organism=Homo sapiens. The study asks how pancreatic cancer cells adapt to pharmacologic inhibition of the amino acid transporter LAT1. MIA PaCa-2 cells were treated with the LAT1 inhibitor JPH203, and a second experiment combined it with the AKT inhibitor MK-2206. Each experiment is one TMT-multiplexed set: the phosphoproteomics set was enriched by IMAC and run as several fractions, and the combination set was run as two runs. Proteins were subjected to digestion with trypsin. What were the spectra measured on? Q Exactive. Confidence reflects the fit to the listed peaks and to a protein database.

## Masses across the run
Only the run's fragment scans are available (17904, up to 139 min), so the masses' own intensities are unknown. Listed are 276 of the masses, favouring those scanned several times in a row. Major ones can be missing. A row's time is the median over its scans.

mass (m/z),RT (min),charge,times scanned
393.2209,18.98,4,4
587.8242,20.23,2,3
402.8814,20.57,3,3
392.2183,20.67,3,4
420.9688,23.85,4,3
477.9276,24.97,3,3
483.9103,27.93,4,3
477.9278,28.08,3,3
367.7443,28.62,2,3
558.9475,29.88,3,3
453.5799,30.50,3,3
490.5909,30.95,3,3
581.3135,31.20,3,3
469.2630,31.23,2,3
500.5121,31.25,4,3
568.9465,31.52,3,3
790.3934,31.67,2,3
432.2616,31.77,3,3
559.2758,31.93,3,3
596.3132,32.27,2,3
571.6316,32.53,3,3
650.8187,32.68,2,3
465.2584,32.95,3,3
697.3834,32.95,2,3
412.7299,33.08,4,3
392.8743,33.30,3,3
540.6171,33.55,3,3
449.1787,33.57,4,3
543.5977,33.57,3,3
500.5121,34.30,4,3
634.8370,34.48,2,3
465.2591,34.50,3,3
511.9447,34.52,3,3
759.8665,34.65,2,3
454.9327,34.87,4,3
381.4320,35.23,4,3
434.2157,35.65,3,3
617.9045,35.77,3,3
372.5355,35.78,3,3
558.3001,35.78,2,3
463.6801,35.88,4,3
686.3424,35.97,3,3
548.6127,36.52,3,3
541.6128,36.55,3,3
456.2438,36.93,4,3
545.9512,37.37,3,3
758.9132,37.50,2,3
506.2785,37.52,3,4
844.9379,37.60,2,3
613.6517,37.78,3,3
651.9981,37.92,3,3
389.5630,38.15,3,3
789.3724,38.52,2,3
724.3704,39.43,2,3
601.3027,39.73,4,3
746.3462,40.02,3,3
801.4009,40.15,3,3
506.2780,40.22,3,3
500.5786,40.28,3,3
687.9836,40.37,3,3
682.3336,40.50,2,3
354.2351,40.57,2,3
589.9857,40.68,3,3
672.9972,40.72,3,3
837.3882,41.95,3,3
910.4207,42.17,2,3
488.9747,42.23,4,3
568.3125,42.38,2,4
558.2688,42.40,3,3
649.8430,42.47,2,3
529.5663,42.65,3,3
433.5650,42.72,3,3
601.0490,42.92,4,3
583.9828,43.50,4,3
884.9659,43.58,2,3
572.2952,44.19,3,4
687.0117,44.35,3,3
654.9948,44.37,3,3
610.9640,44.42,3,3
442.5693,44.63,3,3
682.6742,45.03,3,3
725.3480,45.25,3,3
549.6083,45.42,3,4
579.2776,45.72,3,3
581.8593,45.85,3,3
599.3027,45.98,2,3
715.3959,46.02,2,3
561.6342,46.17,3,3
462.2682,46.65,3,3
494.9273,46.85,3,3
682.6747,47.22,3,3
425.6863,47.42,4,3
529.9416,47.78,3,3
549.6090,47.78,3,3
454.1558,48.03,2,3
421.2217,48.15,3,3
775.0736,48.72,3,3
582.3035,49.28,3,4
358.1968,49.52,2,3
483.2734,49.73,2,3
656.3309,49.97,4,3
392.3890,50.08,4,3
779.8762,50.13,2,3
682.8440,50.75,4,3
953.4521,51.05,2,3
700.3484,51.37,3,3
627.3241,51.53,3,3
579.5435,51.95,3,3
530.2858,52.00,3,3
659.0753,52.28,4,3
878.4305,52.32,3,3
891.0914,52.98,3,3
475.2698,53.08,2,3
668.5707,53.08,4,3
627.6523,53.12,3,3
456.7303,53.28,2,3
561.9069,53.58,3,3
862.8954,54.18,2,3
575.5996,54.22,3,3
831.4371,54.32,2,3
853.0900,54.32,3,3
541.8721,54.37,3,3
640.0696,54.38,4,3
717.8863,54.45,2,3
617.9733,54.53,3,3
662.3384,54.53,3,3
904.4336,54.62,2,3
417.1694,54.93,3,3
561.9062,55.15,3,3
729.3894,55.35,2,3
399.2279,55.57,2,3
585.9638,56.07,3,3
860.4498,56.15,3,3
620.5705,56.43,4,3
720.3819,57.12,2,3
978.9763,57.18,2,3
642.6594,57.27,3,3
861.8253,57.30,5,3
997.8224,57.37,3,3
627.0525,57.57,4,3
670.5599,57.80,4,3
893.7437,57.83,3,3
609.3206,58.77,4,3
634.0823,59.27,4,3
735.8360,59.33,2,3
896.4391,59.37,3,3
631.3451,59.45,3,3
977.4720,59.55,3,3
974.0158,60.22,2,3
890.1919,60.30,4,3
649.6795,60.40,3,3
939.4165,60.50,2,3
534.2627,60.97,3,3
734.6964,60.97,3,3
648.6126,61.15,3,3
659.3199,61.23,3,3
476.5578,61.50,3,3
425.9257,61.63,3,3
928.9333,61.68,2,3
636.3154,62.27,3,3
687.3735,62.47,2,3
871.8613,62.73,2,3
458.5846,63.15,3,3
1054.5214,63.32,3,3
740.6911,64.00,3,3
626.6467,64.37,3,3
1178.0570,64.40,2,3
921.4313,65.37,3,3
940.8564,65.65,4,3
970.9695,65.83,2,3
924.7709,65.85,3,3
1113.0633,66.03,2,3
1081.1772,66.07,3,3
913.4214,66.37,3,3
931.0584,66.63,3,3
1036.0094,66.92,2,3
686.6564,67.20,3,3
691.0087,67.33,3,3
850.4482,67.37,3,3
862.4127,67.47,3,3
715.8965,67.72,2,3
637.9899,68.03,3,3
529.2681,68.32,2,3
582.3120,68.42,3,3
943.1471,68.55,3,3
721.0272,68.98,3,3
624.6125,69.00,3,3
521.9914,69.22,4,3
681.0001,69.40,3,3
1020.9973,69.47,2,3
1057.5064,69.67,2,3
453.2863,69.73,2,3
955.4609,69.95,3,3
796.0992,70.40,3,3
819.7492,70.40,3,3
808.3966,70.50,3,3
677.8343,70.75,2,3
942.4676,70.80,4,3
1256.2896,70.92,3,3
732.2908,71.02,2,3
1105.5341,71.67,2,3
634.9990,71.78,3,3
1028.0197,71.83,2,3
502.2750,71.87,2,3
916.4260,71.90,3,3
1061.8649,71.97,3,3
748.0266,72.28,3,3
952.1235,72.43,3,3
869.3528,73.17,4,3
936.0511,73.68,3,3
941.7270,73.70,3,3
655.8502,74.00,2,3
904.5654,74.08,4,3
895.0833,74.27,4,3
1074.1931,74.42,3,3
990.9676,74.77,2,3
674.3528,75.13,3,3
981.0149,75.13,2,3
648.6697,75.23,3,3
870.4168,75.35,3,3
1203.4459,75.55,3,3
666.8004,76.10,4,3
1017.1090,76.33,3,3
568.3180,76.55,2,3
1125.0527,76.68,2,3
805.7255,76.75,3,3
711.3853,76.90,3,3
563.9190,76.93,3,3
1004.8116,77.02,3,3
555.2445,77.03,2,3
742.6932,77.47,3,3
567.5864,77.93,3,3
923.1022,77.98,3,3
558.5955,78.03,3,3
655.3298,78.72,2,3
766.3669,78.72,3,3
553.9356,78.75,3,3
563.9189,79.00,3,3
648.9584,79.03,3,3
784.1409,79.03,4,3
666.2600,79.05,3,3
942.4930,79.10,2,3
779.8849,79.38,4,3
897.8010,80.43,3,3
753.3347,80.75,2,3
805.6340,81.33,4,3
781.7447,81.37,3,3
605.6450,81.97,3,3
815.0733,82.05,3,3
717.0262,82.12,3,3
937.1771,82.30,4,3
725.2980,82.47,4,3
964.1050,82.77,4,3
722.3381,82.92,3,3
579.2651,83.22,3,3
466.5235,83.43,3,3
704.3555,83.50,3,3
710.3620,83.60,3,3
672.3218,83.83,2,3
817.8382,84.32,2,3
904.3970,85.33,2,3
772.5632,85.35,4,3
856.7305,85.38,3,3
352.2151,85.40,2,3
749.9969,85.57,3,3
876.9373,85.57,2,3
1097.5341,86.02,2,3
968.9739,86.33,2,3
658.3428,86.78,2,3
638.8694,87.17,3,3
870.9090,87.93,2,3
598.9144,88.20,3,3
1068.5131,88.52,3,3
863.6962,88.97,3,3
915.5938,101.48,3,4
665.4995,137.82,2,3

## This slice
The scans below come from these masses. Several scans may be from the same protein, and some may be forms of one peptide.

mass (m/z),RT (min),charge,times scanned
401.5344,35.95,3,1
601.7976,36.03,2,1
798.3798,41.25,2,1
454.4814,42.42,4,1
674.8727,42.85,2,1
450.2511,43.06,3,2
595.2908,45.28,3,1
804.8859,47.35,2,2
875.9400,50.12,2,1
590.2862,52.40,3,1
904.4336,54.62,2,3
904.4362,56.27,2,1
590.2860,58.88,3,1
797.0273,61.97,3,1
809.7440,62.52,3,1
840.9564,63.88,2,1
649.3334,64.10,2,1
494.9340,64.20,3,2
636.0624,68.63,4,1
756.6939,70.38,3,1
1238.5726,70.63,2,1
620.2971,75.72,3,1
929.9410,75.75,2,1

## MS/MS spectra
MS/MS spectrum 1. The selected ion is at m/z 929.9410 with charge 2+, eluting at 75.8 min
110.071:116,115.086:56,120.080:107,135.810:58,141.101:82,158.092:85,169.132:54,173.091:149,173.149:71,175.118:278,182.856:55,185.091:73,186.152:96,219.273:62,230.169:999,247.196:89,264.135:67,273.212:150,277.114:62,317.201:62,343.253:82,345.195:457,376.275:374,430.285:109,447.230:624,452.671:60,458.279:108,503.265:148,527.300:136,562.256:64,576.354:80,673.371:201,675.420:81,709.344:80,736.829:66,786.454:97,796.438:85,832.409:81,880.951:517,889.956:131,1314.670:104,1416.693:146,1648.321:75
Call: [TMT6plex]-DIS[Phospho]SSLNSLADSNAR 0.65 / [TMT6plex]-DISS[Phospho]SLNSLADSNAR 0.15 / [TMT6plex]-DISSS[Phospho]LNSLADSNAR 0.05
The fragments leave the site open.
Ion assignments (top candidate):
| m/z | ion |
|---|---|
| 175.118 | y1 |
| 447.230 | y4 |
| 562.256 | y5 |
| 345.195 | b1 |
| 458.279 | b2 |
| 158.092 | y1-NH3 |
| 1416.693 | y14-H3PO4 |
| 527.300 | b3-H3PO4 |
| 1314.670 | b11-H3PO4 |
| 317.201 | a1 |
| 430.285 | a2 |
| 880.951 | precursor-H3PO4++ |
| 230.169 | cleaved tag |

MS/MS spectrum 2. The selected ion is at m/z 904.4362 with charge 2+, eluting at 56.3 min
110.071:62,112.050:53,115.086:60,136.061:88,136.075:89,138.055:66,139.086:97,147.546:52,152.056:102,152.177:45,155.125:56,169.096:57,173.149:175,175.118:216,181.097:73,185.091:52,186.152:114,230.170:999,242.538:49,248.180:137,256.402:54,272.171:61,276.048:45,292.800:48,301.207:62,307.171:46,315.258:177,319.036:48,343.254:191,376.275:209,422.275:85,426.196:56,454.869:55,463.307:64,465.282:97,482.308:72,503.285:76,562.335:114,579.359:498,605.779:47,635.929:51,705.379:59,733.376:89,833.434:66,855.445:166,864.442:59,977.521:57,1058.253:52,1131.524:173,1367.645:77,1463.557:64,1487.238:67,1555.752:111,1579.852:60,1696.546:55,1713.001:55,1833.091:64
Call: [TMT6plex]-IC[Carbamidomethyl]TEQSNS[Phospho]PPPIR 0.85 / [TMT6plex]-IC[Carbamidomethyl]TEQS[Phospho]NSPPPIR 0.10
The fragments leave the site open.
Ion assignments (top candidate):
| m/z | ion |
|---|---|
| 175.118 | y1 |
| 482.308 | y4 |
| 579.359 | y5 |
| 343.254 | b1 |
| 503.285 | b2 |
| 733.376 | b4 |
| 465.282 | y4-NH3 |
| 562.335 | y5-NH3 |
| 977.521 | y9-H3PO4 |
| 1367.645 | y12-H3PO4 |
| 1131.524 | b8-H3PO4 |
| 315.258 | a1 |
| 705.379 | a4 |
| 855.445 | precursor-H3PO4++ |
| 230.170 | cleaved tag |

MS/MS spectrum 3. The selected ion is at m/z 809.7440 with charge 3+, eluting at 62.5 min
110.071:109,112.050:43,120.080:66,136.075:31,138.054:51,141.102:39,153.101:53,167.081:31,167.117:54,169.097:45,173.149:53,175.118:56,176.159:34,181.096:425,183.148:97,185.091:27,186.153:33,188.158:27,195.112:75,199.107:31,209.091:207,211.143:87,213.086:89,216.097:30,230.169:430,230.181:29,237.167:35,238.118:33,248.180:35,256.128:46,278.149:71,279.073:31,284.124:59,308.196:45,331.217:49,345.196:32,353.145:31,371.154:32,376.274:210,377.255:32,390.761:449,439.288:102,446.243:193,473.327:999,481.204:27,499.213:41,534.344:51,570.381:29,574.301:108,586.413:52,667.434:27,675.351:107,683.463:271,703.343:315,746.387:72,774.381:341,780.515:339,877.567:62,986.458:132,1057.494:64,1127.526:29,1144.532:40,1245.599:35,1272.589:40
Call: [TMT6plex]-TDQEAPN[Deamidated]AS[Phospho]QPTPPPLPK[TMT6plex] 0.90
Ion assignments:
| m/z | ion |
|---|---|
| 376.274 | y1 |
| 473.327 | y2 |
| 237.167 | y2++ |
| 586.413 | y3 |
| 683.463 | y4 |
| 780.515 | y5 |
| 390.761 | y5++ |
| 877.567 | y6 |
| 439.288 | y6++ |
| 331.217 | b1 |
| 446.243 | b2 |
| 574.301 | b3 |
| 703.343 | b4 |
| 774.381 | b5 |
| 986.458 | b7 |
| 1057.494 | b8 |
| 675.351 | a4 |
| 746.387 | a5 |
| 141.102 | AP-CO internal |
| 167.117 | PP-CO internal |
| 169.097 | AP internal |
| 181.096 | PT-H2O internal |
| 183.148 | PL-CO internal |
| 185.091 | PN[Deamidated]-CO internal |
| 195.112 | PP internal |
| 199.107 | PT internal |
| 211.143 | PL internal |
| 213.086 | PN[Deamidated] internal |
| 284.124 | APN[Deamidated] internal |
| 308.196 | PPL internal |
| 230.169 | cleaved tag |

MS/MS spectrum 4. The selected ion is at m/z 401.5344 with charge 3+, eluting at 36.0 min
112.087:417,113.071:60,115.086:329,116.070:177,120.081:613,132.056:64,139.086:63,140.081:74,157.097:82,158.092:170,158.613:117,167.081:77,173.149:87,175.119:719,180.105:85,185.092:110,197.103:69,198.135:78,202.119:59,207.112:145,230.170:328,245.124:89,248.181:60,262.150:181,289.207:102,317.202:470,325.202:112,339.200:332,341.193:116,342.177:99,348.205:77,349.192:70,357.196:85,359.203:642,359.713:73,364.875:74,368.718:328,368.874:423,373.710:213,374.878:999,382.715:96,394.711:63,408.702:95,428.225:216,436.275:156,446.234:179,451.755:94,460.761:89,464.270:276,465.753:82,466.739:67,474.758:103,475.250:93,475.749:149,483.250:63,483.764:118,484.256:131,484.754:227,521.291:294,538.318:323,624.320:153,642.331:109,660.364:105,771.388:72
Call: [TMT6plex]-SFGRS[Phospho]PSR 0.99
Ion assignments:
| m/z | ion |
|---|---|
| 175.119 | y1 |
| 262.150 | y2 |
| 359.203 | y3 |
| 180.105 | y3++ |
| 317.202 | b1 |
| 464.270 | b2 |
| 521.291 | b3 |
| 339.200 | b4++ |
| 158.092 | y1-NH3 |
| 245.124 | y2-NH3 |
| 341.193 | y3-H2O |
| 342.177 | y3-NH3 |
| 428.225 | y4-H3PO4 |
| 394.711 | y7-H3PO4++ |
| 660.364 | b4-NH3 |
| 373.710 | b5-H3PO4++ |
| 465.753 | b7-H3PO4++ |
| 289.207 | a1 |
| 436.275 | a2 |
| 368.874 | precursor-H3PO4+++ |
| 157.097 | PS-CO internal |
| 167.081 | PS-H2O internal |
| 185.092 | PS internal |
| 112.087 | imm. R-NH3 |
| 120.081 | imm. F |
| 230.170 | cleaved tag |

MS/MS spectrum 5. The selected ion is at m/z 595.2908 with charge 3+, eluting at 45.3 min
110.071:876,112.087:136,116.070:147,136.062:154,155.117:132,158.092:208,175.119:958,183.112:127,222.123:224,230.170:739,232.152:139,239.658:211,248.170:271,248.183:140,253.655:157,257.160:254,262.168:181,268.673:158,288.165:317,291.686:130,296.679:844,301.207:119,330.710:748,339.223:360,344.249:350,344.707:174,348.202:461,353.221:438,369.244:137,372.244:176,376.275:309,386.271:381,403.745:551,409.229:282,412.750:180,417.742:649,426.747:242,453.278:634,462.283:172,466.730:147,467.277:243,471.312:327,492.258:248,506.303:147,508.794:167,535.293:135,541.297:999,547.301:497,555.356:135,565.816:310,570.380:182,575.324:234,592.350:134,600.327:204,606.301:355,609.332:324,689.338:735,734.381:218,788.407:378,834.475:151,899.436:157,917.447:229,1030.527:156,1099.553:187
Call: [TMT6plex]-RHS[Phospho]LEVM[Oxidation]NSMVR 0.99
Ion assignments:
| m/z | ion |
|---|---|
| 175.119 | y1 |
| 492.258 | y4 |
| 606.301 | y5 |
| 386.271 | b1 |
| 262.168 | b2++ |
| 466.730 | b5++ |
| 158.092 | y1-NH3 |
| 257.160 | y2-NH3 |
| 689.338 | y6-CH4SO |
| 788.407 | y7-CH4SO |
| 917.447 | y8-CH4SO |
| 1030.527 | y9-CH4SO |
| 506.303 | b2-NH3 |
| 253.655 | b2-NH3++ |
| 592.350 | b3-H3PO4 |
| 296.679 | b3-H3PO4++ |
| 353.221 | b4-H3PO4++ |
| 834.475 | b5-H3PO4 |
| 417.742 | b5-H3PO4++ |
| 467.277 | b6-H3PO4++ |
| 110.071 | imm. H |
| 112.087 | imm. R-NH3 |
| 230.170 | cleaved tag |

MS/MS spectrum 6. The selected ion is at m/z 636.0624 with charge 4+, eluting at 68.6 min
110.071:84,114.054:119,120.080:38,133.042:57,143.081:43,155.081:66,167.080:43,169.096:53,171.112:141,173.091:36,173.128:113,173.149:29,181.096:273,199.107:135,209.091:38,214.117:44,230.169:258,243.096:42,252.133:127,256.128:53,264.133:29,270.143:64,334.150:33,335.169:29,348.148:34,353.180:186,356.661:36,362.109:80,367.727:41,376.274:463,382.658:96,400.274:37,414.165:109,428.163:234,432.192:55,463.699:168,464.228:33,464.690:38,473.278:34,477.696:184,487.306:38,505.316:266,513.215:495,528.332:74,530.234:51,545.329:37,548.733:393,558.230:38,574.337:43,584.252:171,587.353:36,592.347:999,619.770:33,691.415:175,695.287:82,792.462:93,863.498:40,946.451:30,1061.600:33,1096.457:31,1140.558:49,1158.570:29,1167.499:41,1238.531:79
Call: [Acetyl]-AEPPS[Phospho]PVHC[Carbamidomethyl]VAAAAPTATVSEK[TMT6plex] 0.90
Ion assignments:
| m/z | ion |
|---|---|
| 376.274 | y1 |
| 505.316 | y2 |
| 592.347 | y3 |
| 691.415 | y4 |
| 792.462 | y5 |
| 863.498 | y6 |
| 1061.600 | y8 |
| 114.054 | b1 |
| 243.096 | b2 |
| 487.306 | y2-H2O |
| 574.337 | y3-H2O |
| 214.117 | AAA internal |
| 252.133 | APT-H2O internal |
| 270.143 | APT internal |
| 362.109 | PPS[Phospho] internal |
| 558.230 | PPS[Phospho]PV internal |
| 695.287 | PPS[Phospho]PVH internal |
| 110.071 | imm. H |
| 133.042 | imm. C(cam) |
| 230.169 | cleaved tag |

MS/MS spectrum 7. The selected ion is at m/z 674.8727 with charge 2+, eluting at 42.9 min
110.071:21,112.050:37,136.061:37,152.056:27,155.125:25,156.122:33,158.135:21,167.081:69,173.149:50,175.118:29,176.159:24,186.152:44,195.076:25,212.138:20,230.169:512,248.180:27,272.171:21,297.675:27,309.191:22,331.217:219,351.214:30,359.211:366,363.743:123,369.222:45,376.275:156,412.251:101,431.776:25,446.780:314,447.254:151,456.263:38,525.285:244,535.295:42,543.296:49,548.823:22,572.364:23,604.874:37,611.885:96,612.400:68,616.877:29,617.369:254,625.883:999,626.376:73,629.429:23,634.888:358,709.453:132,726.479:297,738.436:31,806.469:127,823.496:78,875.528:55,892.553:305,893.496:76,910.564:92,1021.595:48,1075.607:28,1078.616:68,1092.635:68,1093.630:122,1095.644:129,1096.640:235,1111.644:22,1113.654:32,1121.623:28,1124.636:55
Call: [TMT6plex]-EPS[Phospho]PPRK[TMT6plex] 0.99
Ion assignments:
| m/z | ion |
|---|---|
| 376.275 | y1 |
| 629.429 | y3 |
| 726.479 | y4 |
| 363.743 | y4++ |
| 359.211 | b1 |
| 456.263 | b2 |
| 612.400 | y3-NH3 |
| 709.453 | y4-NH3 |
| 892.553 | y6-H3PO4 |
| 446.780 | y6-H3PO4++ |
| 525.285 | b3-H3PO4 |
| 331.217 | a1 |
| 625.883 | precursor-H3PO4++ |
| 351.214 | PPR internal |
| 230.169 | cleaved tag |

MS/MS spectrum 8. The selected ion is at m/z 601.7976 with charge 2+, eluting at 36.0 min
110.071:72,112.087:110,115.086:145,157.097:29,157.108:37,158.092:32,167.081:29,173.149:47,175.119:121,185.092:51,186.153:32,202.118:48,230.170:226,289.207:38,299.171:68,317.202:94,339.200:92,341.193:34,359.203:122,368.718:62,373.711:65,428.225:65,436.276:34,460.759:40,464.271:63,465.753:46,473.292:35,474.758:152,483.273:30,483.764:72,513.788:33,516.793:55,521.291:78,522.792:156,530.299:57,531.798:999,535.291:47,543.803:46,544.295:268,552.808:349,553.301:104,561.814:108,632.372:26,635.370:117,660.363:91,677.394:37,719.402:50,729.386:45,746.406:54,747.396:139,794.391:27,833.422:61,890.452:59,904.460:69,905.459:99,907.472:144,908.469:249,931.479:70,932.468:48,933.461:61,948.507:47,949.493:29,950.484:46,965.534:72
Same neutral mass as scan 4, in a different charge state and at about the same time. Shared peaks include that scan's b1, b2, b3, b4++, y1 and y3.
Call: [TMT6plex]-SFGRS[Phospho]PSR 0.98
Ion assignments:
| m/z | ion |
|---|---|
| 175.119 | y1 |
| 359.203 | y3 |
| 317.202 | b1 |
| 464.271 | b2 |
| 521.291 | b3 |
| 677.394 | b4 |
| 339.200 | b4++ |
| 157.108 | y1-H2O |
| 158.092 | y1-NH3 |
| 341.193 | y3-H2O |
| 428.225 | y4-H3PO4 |
| 660.363 | b4-NH3 |
| 373.711 | b5-H3PO4++ |
| 465.753 | b7-H3PO4++ |
| 289.207 | a1 |
| 436.276 | a2 |
| 552.808 | precursor-H3PO4++ |
| 112.087 | imm. R-NH3 |
| 230.170 | cleaved tag |

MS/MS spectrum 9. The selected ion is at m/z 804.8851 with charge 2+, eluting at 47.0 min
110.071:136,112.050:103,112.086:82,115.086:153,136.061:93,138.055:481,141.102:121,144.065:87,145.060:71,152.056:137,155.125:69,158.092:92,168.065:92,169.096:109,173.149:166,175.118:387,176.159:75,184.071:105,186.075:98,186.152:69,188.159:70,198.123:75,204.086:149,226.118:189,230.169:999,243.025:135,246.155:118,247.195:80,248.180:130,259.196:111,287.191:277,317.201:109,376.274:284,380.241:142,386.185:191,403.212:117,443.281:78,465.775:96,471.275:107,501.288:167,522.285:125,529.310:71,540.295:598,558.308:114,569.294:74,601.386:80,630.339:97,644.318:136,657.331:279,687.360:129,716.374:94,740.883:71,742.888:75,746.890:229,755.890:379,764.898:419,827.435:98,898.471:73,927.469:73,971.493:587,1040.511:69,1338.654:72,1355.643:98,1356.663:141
Call: [TMT6plex]-GPSS[Phospho]PPTTTAPMR 0.85
Ion assignments:
| m/z | ion |
|---|---|
| 175.118 | y1 |
| 403.212 | y3 |
| 971.493 | y9 |
| 287.191 | b1 |
| 471.275 | b3 |
| 158.092 | y1-NH3 |
| 386.185 | y3-NH3 |
| 1040.511 | y10-H3PO4 |
| 540.295 | b4-H3PO4 |
| 259.196 | a1 |
| 443.281 | a3 |
| 755.890 | precursor-H3PO4++ |
| 569.294 | PPTTTA internal |
| 112.086 | imm. R-NH3 |
| 230.169 | cleaved tag |

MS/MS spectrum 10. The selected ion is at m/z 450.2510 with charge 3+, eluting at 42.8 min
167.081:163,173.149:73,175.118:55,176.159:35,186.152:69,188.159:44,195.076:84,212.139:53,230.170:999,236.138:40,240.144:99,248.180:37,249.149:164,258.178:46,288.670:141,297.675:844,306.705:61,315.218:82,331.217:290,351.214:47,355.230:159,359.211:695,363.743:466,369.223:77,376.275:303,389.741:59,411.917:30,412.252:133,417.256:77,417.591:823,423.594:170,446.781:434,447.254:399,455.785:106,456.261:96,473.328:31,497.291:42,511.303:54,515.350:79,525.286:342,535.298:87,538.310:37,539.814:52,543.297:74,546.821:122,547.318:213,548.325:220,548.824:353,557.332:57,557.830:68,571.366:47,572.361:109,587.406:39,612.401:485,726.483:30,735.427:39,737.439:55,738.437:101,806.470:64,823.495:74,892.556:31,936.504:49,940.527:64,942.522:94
Same neutral mass as scan 7, at another charge and at about the same time. The peaks in common include scan 7's b1, b2, y1, y4 and y4++.
Call: [TMT6plex]-EPS[Phospho]PPRK[TMT6plex] 0.99
Ion assignments:
| m/z | ion |
|---|---|
| 376.275 | y1 |
| 315.218 | y3++ |
| 726.483 | y4 |
| 363.743 | y4++ |
| 359.211 | b1 |
| 456.261 | b2 |
| 515.350 | y2-NH3 |
| 258.178 | y2-NH3++ |
| 612.401 | y3-NH3 |
| 306.705 | y3-NH3++ |
| 355.230 | y4-NH3++ |
| 892.556 | y6-H3PO4 |
| 446.781 | y6-H3PO4++ |
| 525.286 | b3-H3PO4 |
| 331.217 | a1 |
| 417.591 | precursor-H3PO4+++ |
| 351.214 | PPR internal |
| 230.170 | cleaved tag |

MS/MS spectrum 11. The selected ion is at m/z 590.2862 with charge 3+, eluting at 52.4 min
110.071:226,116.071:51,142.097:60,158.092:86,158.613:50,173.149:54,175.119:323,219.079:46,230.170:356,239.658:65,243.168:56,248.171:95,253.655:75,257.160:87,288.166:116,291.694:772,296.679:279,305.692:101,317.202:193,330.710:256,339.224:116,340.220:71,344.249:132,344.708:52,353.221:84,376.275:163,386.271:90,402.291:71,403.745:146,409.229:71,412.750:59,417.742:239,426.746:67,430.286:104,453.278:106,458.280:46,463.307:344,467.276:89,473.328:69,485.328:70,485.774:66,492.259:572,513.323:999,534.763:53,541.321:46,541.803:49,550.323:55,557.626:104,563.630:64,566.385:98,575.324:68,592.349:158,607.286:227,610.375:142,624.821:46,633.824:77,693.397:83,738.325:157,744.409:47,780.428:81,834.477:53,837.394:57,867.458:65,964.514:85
Call: [TMT6plex]-RHS[Phospho]LEVMNSMVR at M+1 0.45
Ion assignments:
| m/z | ion |
|---|---|
| 175.119 | y1 |
| 492.259 | y4 |
| 386.271 | b1 |
| 158.092 | y1-NH3 |
| 257.160 | y2-NH3 |
| 253.655 | b2-NH3++ |
| 592.349 | b3-H3PO4 |
| 296.679 | b3-H3PO4++ |
| 353.221 | b4-H3PO4++ |
| 834.477 | b5-H3PO4 |
| 417.742 | b5-H3PO4++ |
| 467.276 | b6-H3PO4++ |
| 110.071 | imm. H |
| 230.170 | cleaved tag |

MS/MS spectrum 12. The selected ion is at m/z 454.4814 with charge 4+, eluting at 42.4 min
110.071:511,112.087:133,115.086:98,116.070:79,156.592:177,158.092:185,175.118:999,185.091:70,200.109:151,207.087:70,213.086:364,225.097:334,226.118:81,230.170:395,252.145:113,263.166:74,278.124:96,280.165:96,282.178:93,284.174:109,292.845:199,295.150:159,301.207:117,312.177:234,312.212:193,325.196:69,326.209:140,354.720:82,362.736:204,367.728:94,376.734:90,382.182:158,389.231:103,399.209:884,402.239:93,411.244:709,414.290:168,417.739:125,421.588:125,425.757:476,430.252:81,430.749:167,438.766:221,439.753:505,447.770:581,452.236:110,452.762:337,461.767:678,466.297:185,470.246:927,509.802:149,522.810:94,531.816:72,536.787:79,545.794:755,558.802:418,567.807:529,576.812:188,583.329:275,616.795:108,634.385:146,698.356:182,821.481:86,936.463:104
Call: [TMT6plex]-PRPATS[Phospho]TPDLASHR 0.65 / [TMT6plex]-PRPAT[Phospho]STPDLASHR 0.25 / [TMT6plex]-PRPATST[Phospho]PDLASHR 0.10
The fragments leave the site open.
Ion assignments (top candidate):
| m/z | ion |
|---|---|
| 175.118 | y1 |
| 312.177 | y2 |
| 156.592 | y2++ |
| 399.209 | y3 |
| 200.109 | y3++ |
| 470.246 | y4 |
| 583.329 | y5 |
| 698.356 | y6 |
| 326.209 | b4++ |
| 376.734 | b5++ |
| 616.795 | b9++ |
| 158.092 | y1-NH3 |
| 295.150 | y2-NH3 |
| 382.182 | y3-NH3 |
| 452.236 | y4-H2O |
| 466.297 | b2-NH3 |
| 282.178 | b3-NH3++ |
| 634.385 | b4-NH3 |
| 367.728 | b5-H2O++ |
| 821.481 | b6-H3PO4 |
| 411.244 | b6-H3PO4++ |
| 461.767 | b7-H3PO4++ |
| 567.807 | b9-H3PO4++ |
| 185.091 | PD-CO internal |
| 207.087 | SH-H2O internal |
| 213.086 | PD internal |
| 225.097 | SH internal |
| 325.196 | RPA internal |
| 110.071 | imm. H |
| 112.087 | imm. R-NH3 |
| 230.170 | cleaved tag |

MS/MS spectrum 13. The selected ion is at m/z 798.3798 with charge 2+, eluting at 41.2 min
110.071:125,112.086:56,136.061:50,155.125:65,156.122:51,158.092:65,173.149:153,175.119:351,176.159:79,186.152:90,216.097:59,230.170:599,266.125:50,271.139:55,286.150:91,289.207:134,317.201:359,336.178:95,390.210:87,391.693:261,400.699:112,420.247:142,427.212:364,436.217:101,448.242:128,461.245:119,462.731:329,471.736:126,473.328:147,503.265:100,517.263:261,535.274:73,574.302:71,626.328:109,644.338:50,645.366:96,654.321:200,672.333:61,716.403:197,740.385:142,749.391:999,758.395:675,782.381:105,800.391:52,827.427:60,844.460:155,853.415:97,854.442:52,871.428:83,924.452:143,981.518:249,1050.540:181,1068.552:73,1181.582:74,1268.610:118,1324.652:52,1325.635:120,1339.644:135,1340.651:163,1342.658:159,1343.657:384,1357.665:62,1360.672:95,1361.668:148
Call: [TMT6plex]-SMS[Phospho]HQAAIASQR 0.99
Ion assignments:
| m/z | ion |
|---|---|
| 175.119 | y1 |
| 390.210 | y3 |
| 461.245 | y4 |
| 645.366 | y6 |
| 716.403 | y7 |
| 844.460 | y8 |
| 981.518 | y9 |
| 317.201 | b1 |
| 448.242 | b2 |
| 158.092 | y1-NH3 |
| 286.150 | y2-NH3 |
| 827.427 | y8-NH3 |
| 1050.540 | y10-H3PO4 |
| 1181.582 | y11-H3PO4 |
| 517.263 | b3-H3PO4 |
| 654.321 | b4-H3PO4 |
| 782.381 | b5-H3PO4 |
| 853.415 | b6-H3PO4 |
| 427.212 | b6-H3PO4++ |
| 924.452 | b7-H3PO4 |
| 462.731 | b7-H3PO4++ |
| 289.207 | a1 |
| 420.247 | a2 |
| 749.391 | precursor-H3PO4++ |
| 216.097 | SQ internal |
| 266.125 | HQ internal |
| 271.139 | QAA internal |
| 110.071 | imm. H |
| 112.086 | imm. R-NH3 |
| 230.170 | cleaved tag |

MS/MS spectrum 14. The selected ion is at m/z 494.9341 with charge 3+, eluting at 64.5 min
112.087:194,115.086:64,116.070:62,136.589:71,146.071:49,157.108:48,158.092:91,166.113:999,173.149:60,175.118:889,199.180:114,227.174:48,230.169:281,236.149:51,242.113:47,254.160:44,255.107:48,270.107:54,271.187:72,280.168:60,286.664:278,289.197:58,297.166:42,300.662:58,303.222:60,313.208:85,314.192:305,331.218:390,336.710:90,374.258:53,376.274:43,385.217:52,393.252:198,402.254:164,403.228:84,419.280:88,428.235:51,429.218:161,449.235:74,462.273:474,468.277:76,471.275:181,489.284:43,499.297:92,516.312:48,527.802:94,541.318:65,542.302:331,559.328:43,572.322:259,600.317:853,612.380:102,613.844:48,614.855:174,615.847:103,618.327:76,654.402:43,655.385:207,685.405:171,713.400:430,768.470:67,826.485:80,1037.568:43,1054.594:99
Call: [TMT6plex]-TAS[Phospho]ELLLDRR 0.98
Ion assignments:
| m/z | ion |
|---|---|
| 175.118 | y1 |
| 166.113 | y2++ |
| 559.328 | y4 |
| 280.168 | y4++ |
| 336.710 | y5++ |
| 393.252 | y6++ |
| 331.218 | b1 |
| 402.254 | b2 |
| 157.108 | y1-H2O |
| 158.092 | y1-NH3 |
| 313.208 | y2-H2O |
| 314.192 | y2-NH3 |
| 428.235 | y3-H2O |
| 429.218 | y3-NH3 |
| 541.318 | y4-H2O |
| 542.302 | y4-NH3 |
| 654.402 | y5-H2O |
| 655.385 | y5-NH3 |
| 768.470 | y6-NH3 |
| 527.802 | y9-H3PO4++ |
| 471.275 | b3-H3PO4 |
| 600.317 | b4-H3PO4 |
| 713.400 | b5-H3PO4 |
| 826.485 | b6-H3PO4 |
| 1054.594 | b8-H3PO4 |
| 303.222 | a1 |
| 374.258 | a2 |
| 462.273 | precursor-H3PO4+++ |
| 199.180 | LL-CO internal |
| 227.174 | LL internal |
| 385.217 | LDR internal |
| 112.087 | imm. R-NH3 |
| 230.169 | cleaved tag |

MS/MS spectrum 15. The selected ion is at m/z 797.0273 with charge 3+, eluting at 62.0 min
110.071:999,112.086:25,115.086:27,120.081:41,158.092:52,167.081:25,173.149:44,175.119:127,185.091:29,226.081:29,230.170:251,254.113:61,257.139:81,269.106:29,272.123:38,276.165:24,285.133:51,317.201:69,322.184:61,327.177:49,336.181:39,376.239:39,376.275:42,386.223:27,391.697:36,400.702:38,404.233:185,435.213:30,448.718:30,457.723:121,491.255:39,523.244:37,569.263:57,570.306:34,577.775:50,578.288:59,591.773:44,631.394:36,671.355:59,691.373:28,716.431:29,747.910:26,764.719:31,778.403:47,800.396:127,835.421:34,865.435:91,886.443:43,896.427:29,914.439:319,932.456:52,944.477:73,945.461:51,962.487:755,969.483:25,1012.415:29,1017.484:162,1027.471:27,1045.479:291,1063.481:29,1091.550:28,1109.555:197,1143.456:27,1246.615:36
Call: [TMT6plex]-SSPS[Phospho]TENMHFPSSISSQTR 0.55 / [TMT6plex]-SSPST[Phospho]ENMHFPSSISSQTR 0.40
The fragments leave the site open.
Ion assignments (top candidate):
| m/z | ion |
|---|---|
| 175.119 | y1 |
| 276.165 | y2 |
| 491.255 | y4 |
| 578.288 | y5 |
| 691.373 | y6 |
| 778.403 | y7 |
| 865.435 | y8 |
| 962.487 | y9 |
| 1109.555 | y10 |
| 1246.615 | y11 |
| 317.201 | b1 |
| 404.233 | b2 |
| 1012.415 | b7 |
| 1143.456 | b8 |
| 158.092 | y1-NH3 |
| 944.477 | y9-H2O |
| 945.461 | y9-NH3 |
| 1091.550 | y10-H2O |
| 386.223 | b2-H2O |
| 570.306 | b4-H3PO4 |
| 671.355 | b5-H3PO4 |
| 800.396 | b6-H3PO4 |
| 914.439 | b7-H3PO4 |
| 1045.479 | b8-H3PO4 |
| 591.773 | b9-H3PO4++ |
| 376.239 | a2 |
| 167.081 | SP-H2O internal |
| 185.091 | SP internal |
| 254.113 | PSS-H2O internal |
| 257.139 | HF-CO internal |
| 269.106 | MH internal |
| 272.123 | PSS internal |
| 285.133 | HF internal |
| 110.071 | imm. H |
| 112.086 | imm. R-NH3 |
| 120.081 | imm. F |
| 230.170 | cleaved tag |

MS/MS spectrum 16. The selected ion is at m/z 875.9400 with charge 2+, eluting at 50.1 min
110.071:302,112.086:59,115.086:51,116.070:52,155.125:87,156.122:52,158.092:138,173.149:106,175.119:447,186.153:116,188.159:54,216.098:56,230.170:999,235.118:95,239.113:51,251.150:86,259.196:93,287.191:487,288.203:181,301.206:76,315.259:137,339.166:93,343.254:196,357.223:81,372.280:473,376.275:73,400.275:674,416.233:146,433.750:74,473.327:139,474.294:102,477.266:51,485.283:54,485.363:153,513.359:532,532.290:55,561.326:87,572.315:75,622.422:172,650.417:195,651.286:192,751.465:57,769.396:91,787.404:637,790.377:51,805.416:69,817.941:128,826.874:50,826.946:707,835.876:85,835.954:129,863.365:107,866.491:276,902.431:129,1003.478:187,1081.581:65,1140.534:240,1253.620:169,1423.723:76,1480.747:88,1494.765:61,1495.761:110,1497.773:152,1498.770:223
Call: [TMT6plex]-GILHTDSQSQS[Phospho]LR 0.95
Ion assignments:
| m/z | ion |
|---|---|
| 175.119 | y1 |
| 288.203 | y2 |
| 287.191 | b1 |
| 400.275 | b2 |
| 513.359 | b3 |
| 650.417 | b4 |
| 751.465 | b5 |
| 866.491 | b6 |
| 433.750 | b6++ |
| 477.266 | b7++ |
| 1081.581 | b8 |
| 158.092 | y1-NH3 |
| 357.223 | y3-H3PO4 |
| 485.283 | y4-H3PO4 |
| 572.315 | y5-H3PO4 |
| 787.404 | y7-H3PO4 |
| 902.431 | y8-H3PO4 |
| 1003.478 | y9-H3PO4 |
| 1140.534 | y10-H3PO4 |
| 1253.620 | y11-H3PO4 |
| 532.290 | b8-H2O++ |
| 259.196 | a1 |
| 372.280 | a2 |
| 485.363 | a3 |
| 622.422 | a4 |
| 826.946 | precursor-H3PO4++ |
| 216.098 | SQ internal |
| 239.113 | HT internal |
| 251.150 | LH internal |
| 110.071 | imm. H |
| 112.086 | imm. R-NH3 |
| 230.170 | cleaved tag |

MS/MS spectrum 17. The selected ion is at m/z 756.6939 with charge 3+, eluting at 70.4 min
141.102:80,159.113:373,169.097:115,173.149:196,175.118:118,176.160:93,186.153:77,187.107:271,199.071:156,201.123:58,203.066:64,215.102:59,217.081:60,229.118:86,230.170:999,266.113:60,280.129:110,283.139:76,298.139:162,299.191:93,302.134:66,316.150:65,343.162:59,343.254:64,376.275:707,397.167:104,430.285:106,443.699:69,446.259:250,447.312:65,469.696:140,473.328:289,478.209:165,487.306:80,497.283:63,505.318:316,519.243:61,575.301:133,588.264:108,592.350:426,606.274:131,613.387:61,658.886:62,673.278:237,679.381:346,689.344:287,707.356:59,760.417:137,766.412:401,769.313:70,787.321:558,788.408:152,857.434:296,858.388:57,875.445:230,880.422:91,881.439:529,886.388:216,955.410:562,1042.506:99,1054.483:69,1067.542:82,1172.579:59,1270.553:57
Call: [TMT6plex]-S[Phospho]FENVSVESVDSSSEK[TMT6plex] 0.99
Ion assignments:
| m/z | ion |
|---|---|
| 376.275 | y1 |
| 505.318 | y2 |
| 592.350 | y3 |
| 679.381 | y4 |
| 766.412 | y5 |
| 881.439 | y6 |
| 1067.542 | y8 |
| 397.167 | b1 |
| 673.278 | b3 |
| 787.321 | b4 |
| 886.388 | b5 |
| 487.306 | y2-H2O |
| 446.259 | b2-H3PO4 |
| 575.301 | b3-H3PO4 |
| 689.344 | b4-H3PO4 |
| 769.313 | b4-H2O |
| 788.408 | b5-H3PO4 |
| 875.445 | b6-H3PO4 |
| 955.410 | b6-H2O |
| 1054.483 | b7-H2O |
| 1270.553 | b9-H2O |
| 159.113 | VS-CO internal |
| 169.097 | VS-H2O internal |
| 187.107 | VS internal |
| 199.071 | ES-H2O internal |
| 201.123 | VE-CO internal |
| 203.066 | DS internal |
| 215.102 | VD internal |
| 217.081 | ES internal |
| 229.118 | VE internal |
| 298.139 | SVE-H2O internal |
| 302.134 | SVD internal |
| 316.150 | SVE internal |
| 343.162 | ENV internal |
| 230.170 | cleaved tag |

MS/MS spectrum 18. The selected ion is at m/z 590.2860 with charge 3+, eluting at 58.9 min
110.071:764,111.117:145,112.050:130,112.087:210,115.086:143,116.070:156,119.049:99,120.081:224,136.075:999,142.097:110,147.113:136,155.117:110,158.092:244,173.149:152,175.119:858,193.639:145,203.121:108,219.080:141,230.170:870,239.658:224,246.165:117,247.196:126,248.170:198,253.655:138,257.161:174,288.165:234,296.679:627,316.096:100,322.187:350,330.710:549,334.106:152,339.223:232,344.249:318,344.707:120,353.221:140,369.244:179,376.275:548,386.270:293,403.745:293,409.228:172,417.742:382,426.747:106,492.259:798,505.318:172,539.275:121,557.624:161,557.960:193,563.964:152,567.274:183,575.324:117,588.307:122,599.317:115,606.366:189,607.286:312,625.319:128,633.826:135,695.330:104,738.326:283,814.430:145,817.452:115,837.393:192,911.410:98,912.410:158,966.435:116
Call: none found

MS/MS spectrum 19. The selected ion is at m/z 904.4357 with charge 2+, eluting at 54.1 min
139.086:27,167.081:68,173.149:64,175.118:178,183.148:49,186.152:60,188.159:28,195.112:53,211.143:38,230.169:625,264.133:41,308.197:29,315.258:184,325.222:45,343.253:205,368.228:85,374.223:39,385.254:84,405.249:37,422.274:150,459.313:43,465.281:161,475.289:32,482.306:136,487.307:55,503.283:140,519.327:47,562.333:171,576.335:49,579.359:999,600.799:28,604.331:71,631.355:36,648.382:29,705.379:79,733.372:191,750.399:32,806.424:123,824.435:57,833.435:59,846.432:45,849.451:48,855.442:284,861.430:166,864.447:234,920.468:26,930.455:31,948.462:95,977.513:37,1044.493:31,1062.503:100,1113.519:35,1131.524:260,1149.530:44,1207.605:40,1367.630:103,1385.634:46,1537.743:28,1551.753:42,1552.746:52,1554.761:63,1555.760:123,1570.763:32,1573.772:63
Same precursor as scan 2, but 2 min earlier. Shared peaks include scan 2's b1, b2, b4, y1, y4 and y5.
Call: [TMT6plex]-IC[Carbamidomethyl]TEQSNS[Phospho]PPPIR 0.99
Ion assignments:
| m/z | ion |
|---|---|
| 175.118 | y1 |
| 385.254 | y3 |
| 482.306 | y4 |
| 579.359 | y5 |
| 343.253 | b1 |
| 503.283 | b2 |
| 604.331 | b3 |
| 733.372 | b4 |
| 861.430 | b5 |
| 948.462 | b6 |
| 1062.503 | b7 |
| 368.228 | y3-NH3 |
| 465.281 | y4-NH3 |
| 562.333 | y5-NH3 |
| 648.382 | y6-H3PO4 |
| 849.451 | y8-H3PO4 |
| 977.513 | y9-H3PO4 |
| 1207.605 | y11-H3PO4 |
| 1367.630 | y12-H3PO4 |
| 930.455 | b6-H2O |
| 1044.493 | b7-H2O |
| 1131.524 | b8-H3PO4 |
| 315.258 | a1 |
| 475.289 | a2 |
| 576.335 | a3 |
| 705.379 | a4 |
| 833.435 | a5 |
| 920.468 | a6 |
| 855.442 | precursor-H3PO4++ |
| 183.148 | PI-CO internal |
| 195.112 | PP internal |
| 211.143 | PI internal |
| 308.197 | PPI internal |
| 405.249 | PPPI internal |
| 230.169 | cleaved tag |

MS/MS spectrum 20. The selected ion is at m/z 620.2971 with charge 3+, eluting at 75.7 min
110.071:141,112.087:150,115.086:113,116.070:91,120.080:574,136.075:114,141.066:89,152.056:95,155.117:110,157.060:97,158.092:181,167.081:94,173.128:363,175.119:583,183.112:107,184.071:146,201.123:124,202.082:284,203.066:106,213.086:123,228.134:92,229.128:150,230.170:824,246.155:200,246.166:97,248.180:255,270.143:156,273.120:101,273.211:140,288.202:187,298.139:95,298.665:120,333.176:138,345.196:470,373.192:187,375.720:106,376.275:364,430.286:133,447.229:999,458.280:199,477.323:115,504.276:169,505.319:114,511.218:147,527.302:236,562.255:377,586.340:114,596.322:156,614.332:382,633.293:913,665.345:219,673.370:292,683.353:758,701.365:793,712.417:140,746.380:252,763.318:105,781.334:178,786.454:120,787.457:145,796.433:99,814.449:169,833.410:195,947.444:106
Call: [TMT6plex]-DIS[Phospho]SSLNSLADSNAR 0.80 / [TMT6plex]-DISS[Phospho]SLNSLADSNAR 0.10 / [TMT6plex]-DISSS[Phospho]LNSLADSNAR 0.05
The fragments leave the site open.
Ion assignments (top candidate):
| m/z | ion |
|---|---|
| 175.119 | y1 |
| 246.155 | y2 |
| 447.229 | y4 |
| 562.255 | y5 |
| 633.293 | y6 |
| 746.380 | y7 |
| 833.410 | y8 |
| 947.444 | y9 |
| 345.196 | b1 |
| 458.280 | b2 |
| 158.092 | y1-NH3 |
| 229.128 | y2-NH3 |
| 273.120 | y5-NH3++ |
| 527.302 | b3-H3PO4 |
| 614.332 | b4-H3PO4 |
| 701.365 | b5-H3PO4 |
| 781.334 | b5-H2O |
| 814.449 | b6-H3PO4 |
| 430.286 | a2 |
| 173.128 | SL-CO internal |
| 183.112 | SL-H2O internal |
| 184.071 | NS-H2O internal |
| 201.123 | SL internal |
| 202.082 | NS internal |
| 203.066 | DS internal |
| 228.134 | LN internal |
| 112.087 | imm. R-NH3 |
| 230.170 | cleaved tag |

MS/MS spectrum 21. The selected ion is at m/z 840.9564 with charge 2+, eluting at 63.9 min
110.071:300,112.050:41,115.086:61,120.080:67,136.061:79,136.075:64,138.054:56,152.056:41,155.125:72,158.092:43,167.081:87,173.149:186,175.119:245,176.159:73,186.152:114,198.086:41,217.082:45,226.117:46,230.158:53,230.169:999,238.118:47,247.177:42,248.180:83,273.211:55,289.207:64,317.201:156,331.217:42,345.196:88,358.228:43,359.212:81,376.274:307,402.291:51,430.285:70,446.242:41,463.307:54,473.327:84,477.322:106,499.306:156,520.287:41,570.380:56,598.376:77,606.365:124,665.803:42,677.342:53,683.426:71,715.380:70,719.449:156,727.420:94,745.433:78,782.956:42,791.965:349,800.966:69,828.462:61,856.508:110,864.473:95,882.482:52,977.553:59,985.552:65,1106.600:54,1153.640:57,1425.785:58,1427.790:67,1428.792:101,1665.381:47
Call: [TMT6plex]-SLS[Phospho]VEHLETK[TMT6plex] 0.99
Ion assignments:
| m/z | ion |
|---|---|
| 376.274 | y1 |
| 477.322 | y2 |
| 606.365 | y3 |
| 719.449 | y4 |
| 856.508 | y5 |
| 985.552 | y6 |
| 317.201 | b1 |
| 430.285 | b2 |
| 1153.640 | y8-H3PO4 |
| 499.306 | b3-H3PO4 |
| 598.376 | b4-H3PO4 |
| 727.420 | b5-H3PO4 |
| 864.473 | b6-H3PO4 |
| 977.553 | b7-H3PO4 |
| 1106.600 | b8-H3PO4 |
| 289.207 | a1 |
| 402.291 | a2 |
| 791.965 | precursor-H3PO4++ |
| 110.071 | imm. H |
| 230.169 | cleaved tag |

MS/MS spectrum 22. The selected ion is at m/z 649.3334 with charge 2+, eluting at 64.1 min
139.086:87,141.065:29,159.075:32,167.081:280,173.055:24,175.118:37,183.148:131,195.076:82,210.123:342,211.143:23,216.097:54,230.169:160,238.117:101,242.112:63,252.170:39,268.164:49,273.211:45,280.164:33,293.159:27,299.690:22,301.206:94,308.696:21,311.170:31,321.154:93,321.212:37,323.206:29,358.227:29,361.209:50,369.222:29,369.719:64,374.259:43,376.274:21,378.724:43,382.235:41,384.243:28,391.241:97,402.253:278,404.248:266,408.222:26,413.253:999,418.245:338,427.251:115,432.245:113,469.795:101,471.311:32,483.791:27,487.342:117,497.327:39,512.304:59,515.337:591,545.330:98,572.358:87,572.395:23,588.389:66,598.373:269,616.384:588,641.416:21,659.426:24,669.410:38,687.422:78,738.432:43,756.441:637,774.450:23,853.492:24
Call: [TMT6plex]-ATLTAS[Phospho]PLGAS 0.99
Ion assignments:
| m/z | ion |
|---|---|
| 301.206 | b1 |
| 402.253 | b2 |
| 515.337 | b3 |
| 616.384 | b4 |
| 687.422 | b5 |
| 159.075 | y2-H2O |
| 216.097 | y3-H2O |
| 384.243 | b2-H2O |
| 497.327 | b3-H2O |
| 598.373 | b4-H2O |
| 669.410 | b5-H2O |
| 756.441 | b6-H3PO4 |
| 853.492 | b7-H3PO4 |
| 273.211 | a1 |
| 374.259 | a2 |
| 487.342 | a3 |
| 588.389 | a4 |
| 659.426 | a5 |
| 268.164 | PLG internal |
| 230.169 | cleaved tag |

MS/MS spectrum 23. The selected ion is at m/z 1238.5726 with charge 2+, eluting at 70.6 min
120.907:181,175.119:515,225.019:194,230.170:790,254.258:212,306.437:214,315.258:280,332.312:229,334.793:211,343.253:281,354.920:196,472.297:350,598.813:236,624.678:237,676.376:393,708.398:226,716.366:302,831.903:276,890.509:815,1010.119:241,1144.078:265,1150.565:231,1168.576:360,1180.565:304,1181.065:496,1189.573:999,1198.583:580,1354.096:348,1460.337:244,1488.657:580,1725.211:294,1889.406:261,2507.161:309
Call: [TMT6plex]-IEEDRC[Carbamidomethyl]SNS[Phospho]ADITGPSFIR 0.45 / [TMT6plex]-IEEDRC[Carbamidomethyl]S[Phospho]NSADITGPSFIR 0.45
The fragments leave the site open.
Ion assignments (top candidate):
| m/z | ion |
|---|---|
| 175.119 | y1 |
| 676.376 | y6 |
| 890.509 | y8 |
| 343.253 | b1 |
| 472.297 | b2 |
| 716.366 | b4 |
| 831.903 | y15-H3PO4++ |
| 1488.657 | b11-H3PO4 |
| 315.258 | a1 |
| 1189.573 | precursor-H3PO4++ |
| 230.170 | cleaved tag |

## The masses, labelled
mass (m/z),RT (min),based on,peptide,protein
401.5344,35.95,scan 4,[TMT6plex]-SFGRS[Phospho]PSR,ZFC3H1
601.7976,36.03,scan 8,[TMT6plex]-SFGRS[Phospho]PSR,ZFC3H1
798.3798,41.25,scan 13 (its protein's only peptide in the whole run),[TMT6plex]-SMS[Phospho]HQAAIASQR,VPS26B (rests on one peptide)
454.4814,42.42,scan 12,[TMT6plex]-PRPATS[Phospho]TPDLASHR (site uncertain),PTPN14
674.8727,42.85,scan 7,[TMT6plex]-EPS[Phospho]PPRK[TMT6plex],ZFC3H1
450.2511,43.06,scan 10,[TMT6plex]-EPS[Phospho]PPRK[TMT6plex],ZFC3H1
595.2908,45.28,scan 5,[TMT6plex]-RHS[Phospho]LEVM[Oxidation]NSMVR,PTPN14
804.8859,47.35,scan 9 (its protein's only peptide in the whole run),[TMT6plex]-GPSS[Phospho]PPTTTAPMR,MCM9 (rests on one peptide)
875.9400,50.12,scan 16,[TMT6plex]-GILHTDSQSQS[Phospho]LR,PTPN14
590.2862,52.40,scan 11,[TMT6plex]-RHS[Phospho]LEVMNSMVR at M+1 (only a guess),"PTPN14, if the peptide is right"
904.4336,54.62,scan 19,[TMT6plex]-IC[Carbamidomethyl]TEQSNS[Phospho]PPPIR,PTPN14
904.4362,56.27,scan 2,[TMT6plex]-IC[Carbamidomethyl]TEQSNS[Phospho]PPPIR (site uncertain),PTPN14
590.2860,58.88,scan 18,no label,-
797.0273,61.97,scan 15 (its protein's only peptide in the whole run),[TMT6plex]-SSPS[Phospho]TENMHFPSSISSQTR (site uncertain),DENND4A (rests on one peptide)
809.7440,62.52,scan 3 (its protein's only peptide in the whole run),[TMT6plex]-TDQEAPN[Deamidated]AS[Phospho]QPTPPPLPK[TMT6plex],PEAK1 (rests on one peptide)
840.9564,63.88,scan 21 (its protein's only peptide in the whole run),[TMT6plex]-SLS[Phospho]VEHLETK[TMT6plex],PTPN3 (rests on one peptide)
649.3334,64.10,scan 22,[TMT6plex]-ATLTAS[Phospho]PLGAS,CHAF1A
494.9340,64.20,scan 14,[TMT6plex]-TAS[Phospho]ELLLDRR,PIEZO1
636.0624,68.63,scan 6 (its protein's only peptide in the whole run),[Acetyl]-AEPPS[Phospho]PVHC[Carbamidomethyl]VAAAAPTATVSEK[TMT6plex],RSBN1L (rests on one peptide)
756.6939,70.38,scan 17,[TMT6plex]-S[Phospho]FENVSVESVDSSSEK[TMT6plex],ARHGAP29
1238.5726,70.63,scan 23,[TMT6plex]-IEEDRC[Carbamidomethyl]SNS[Phospho]ADITGPSFIR (site uncertain),ARHGAP29
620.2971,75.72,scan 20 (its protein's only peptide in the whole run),[TMT6plex]-DIS[Phospho]SSLNSLADSNAR (site uncertain),MTA2 (rests on one peptide)
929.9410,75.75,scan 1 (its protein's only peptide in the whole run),[TMT6plex]-DIS[Phospho]SSLNSLADSNAR (site uncertain),MTA2 (rests on one peptide)

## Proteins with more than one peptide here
- Scans 2, 5, 12, 16 and 19: 4 peptides of Tyrosine-protein phosphatase non-receptor type 14 (PTPN14, Q15678). These scans cover residues 307-319, 455-467, 573-586 and 640-651 of its 1187 residues. Scan 11 may belong here too.
- Scans 4, 7, 8 and 10: 2 peptides of Zinc finger C3H1 domain-containing protein (ZFC3H1, O60293). These scans cover residues 192-198 and 202-209 of its 1989 residues.
- Scans 17 and 23: 2 peptides of Rho GTPase-activating protein 29 (ARHGAP29, Q52LW3). These scans cover residues 171-186 and 513-531 of its 1261 residues.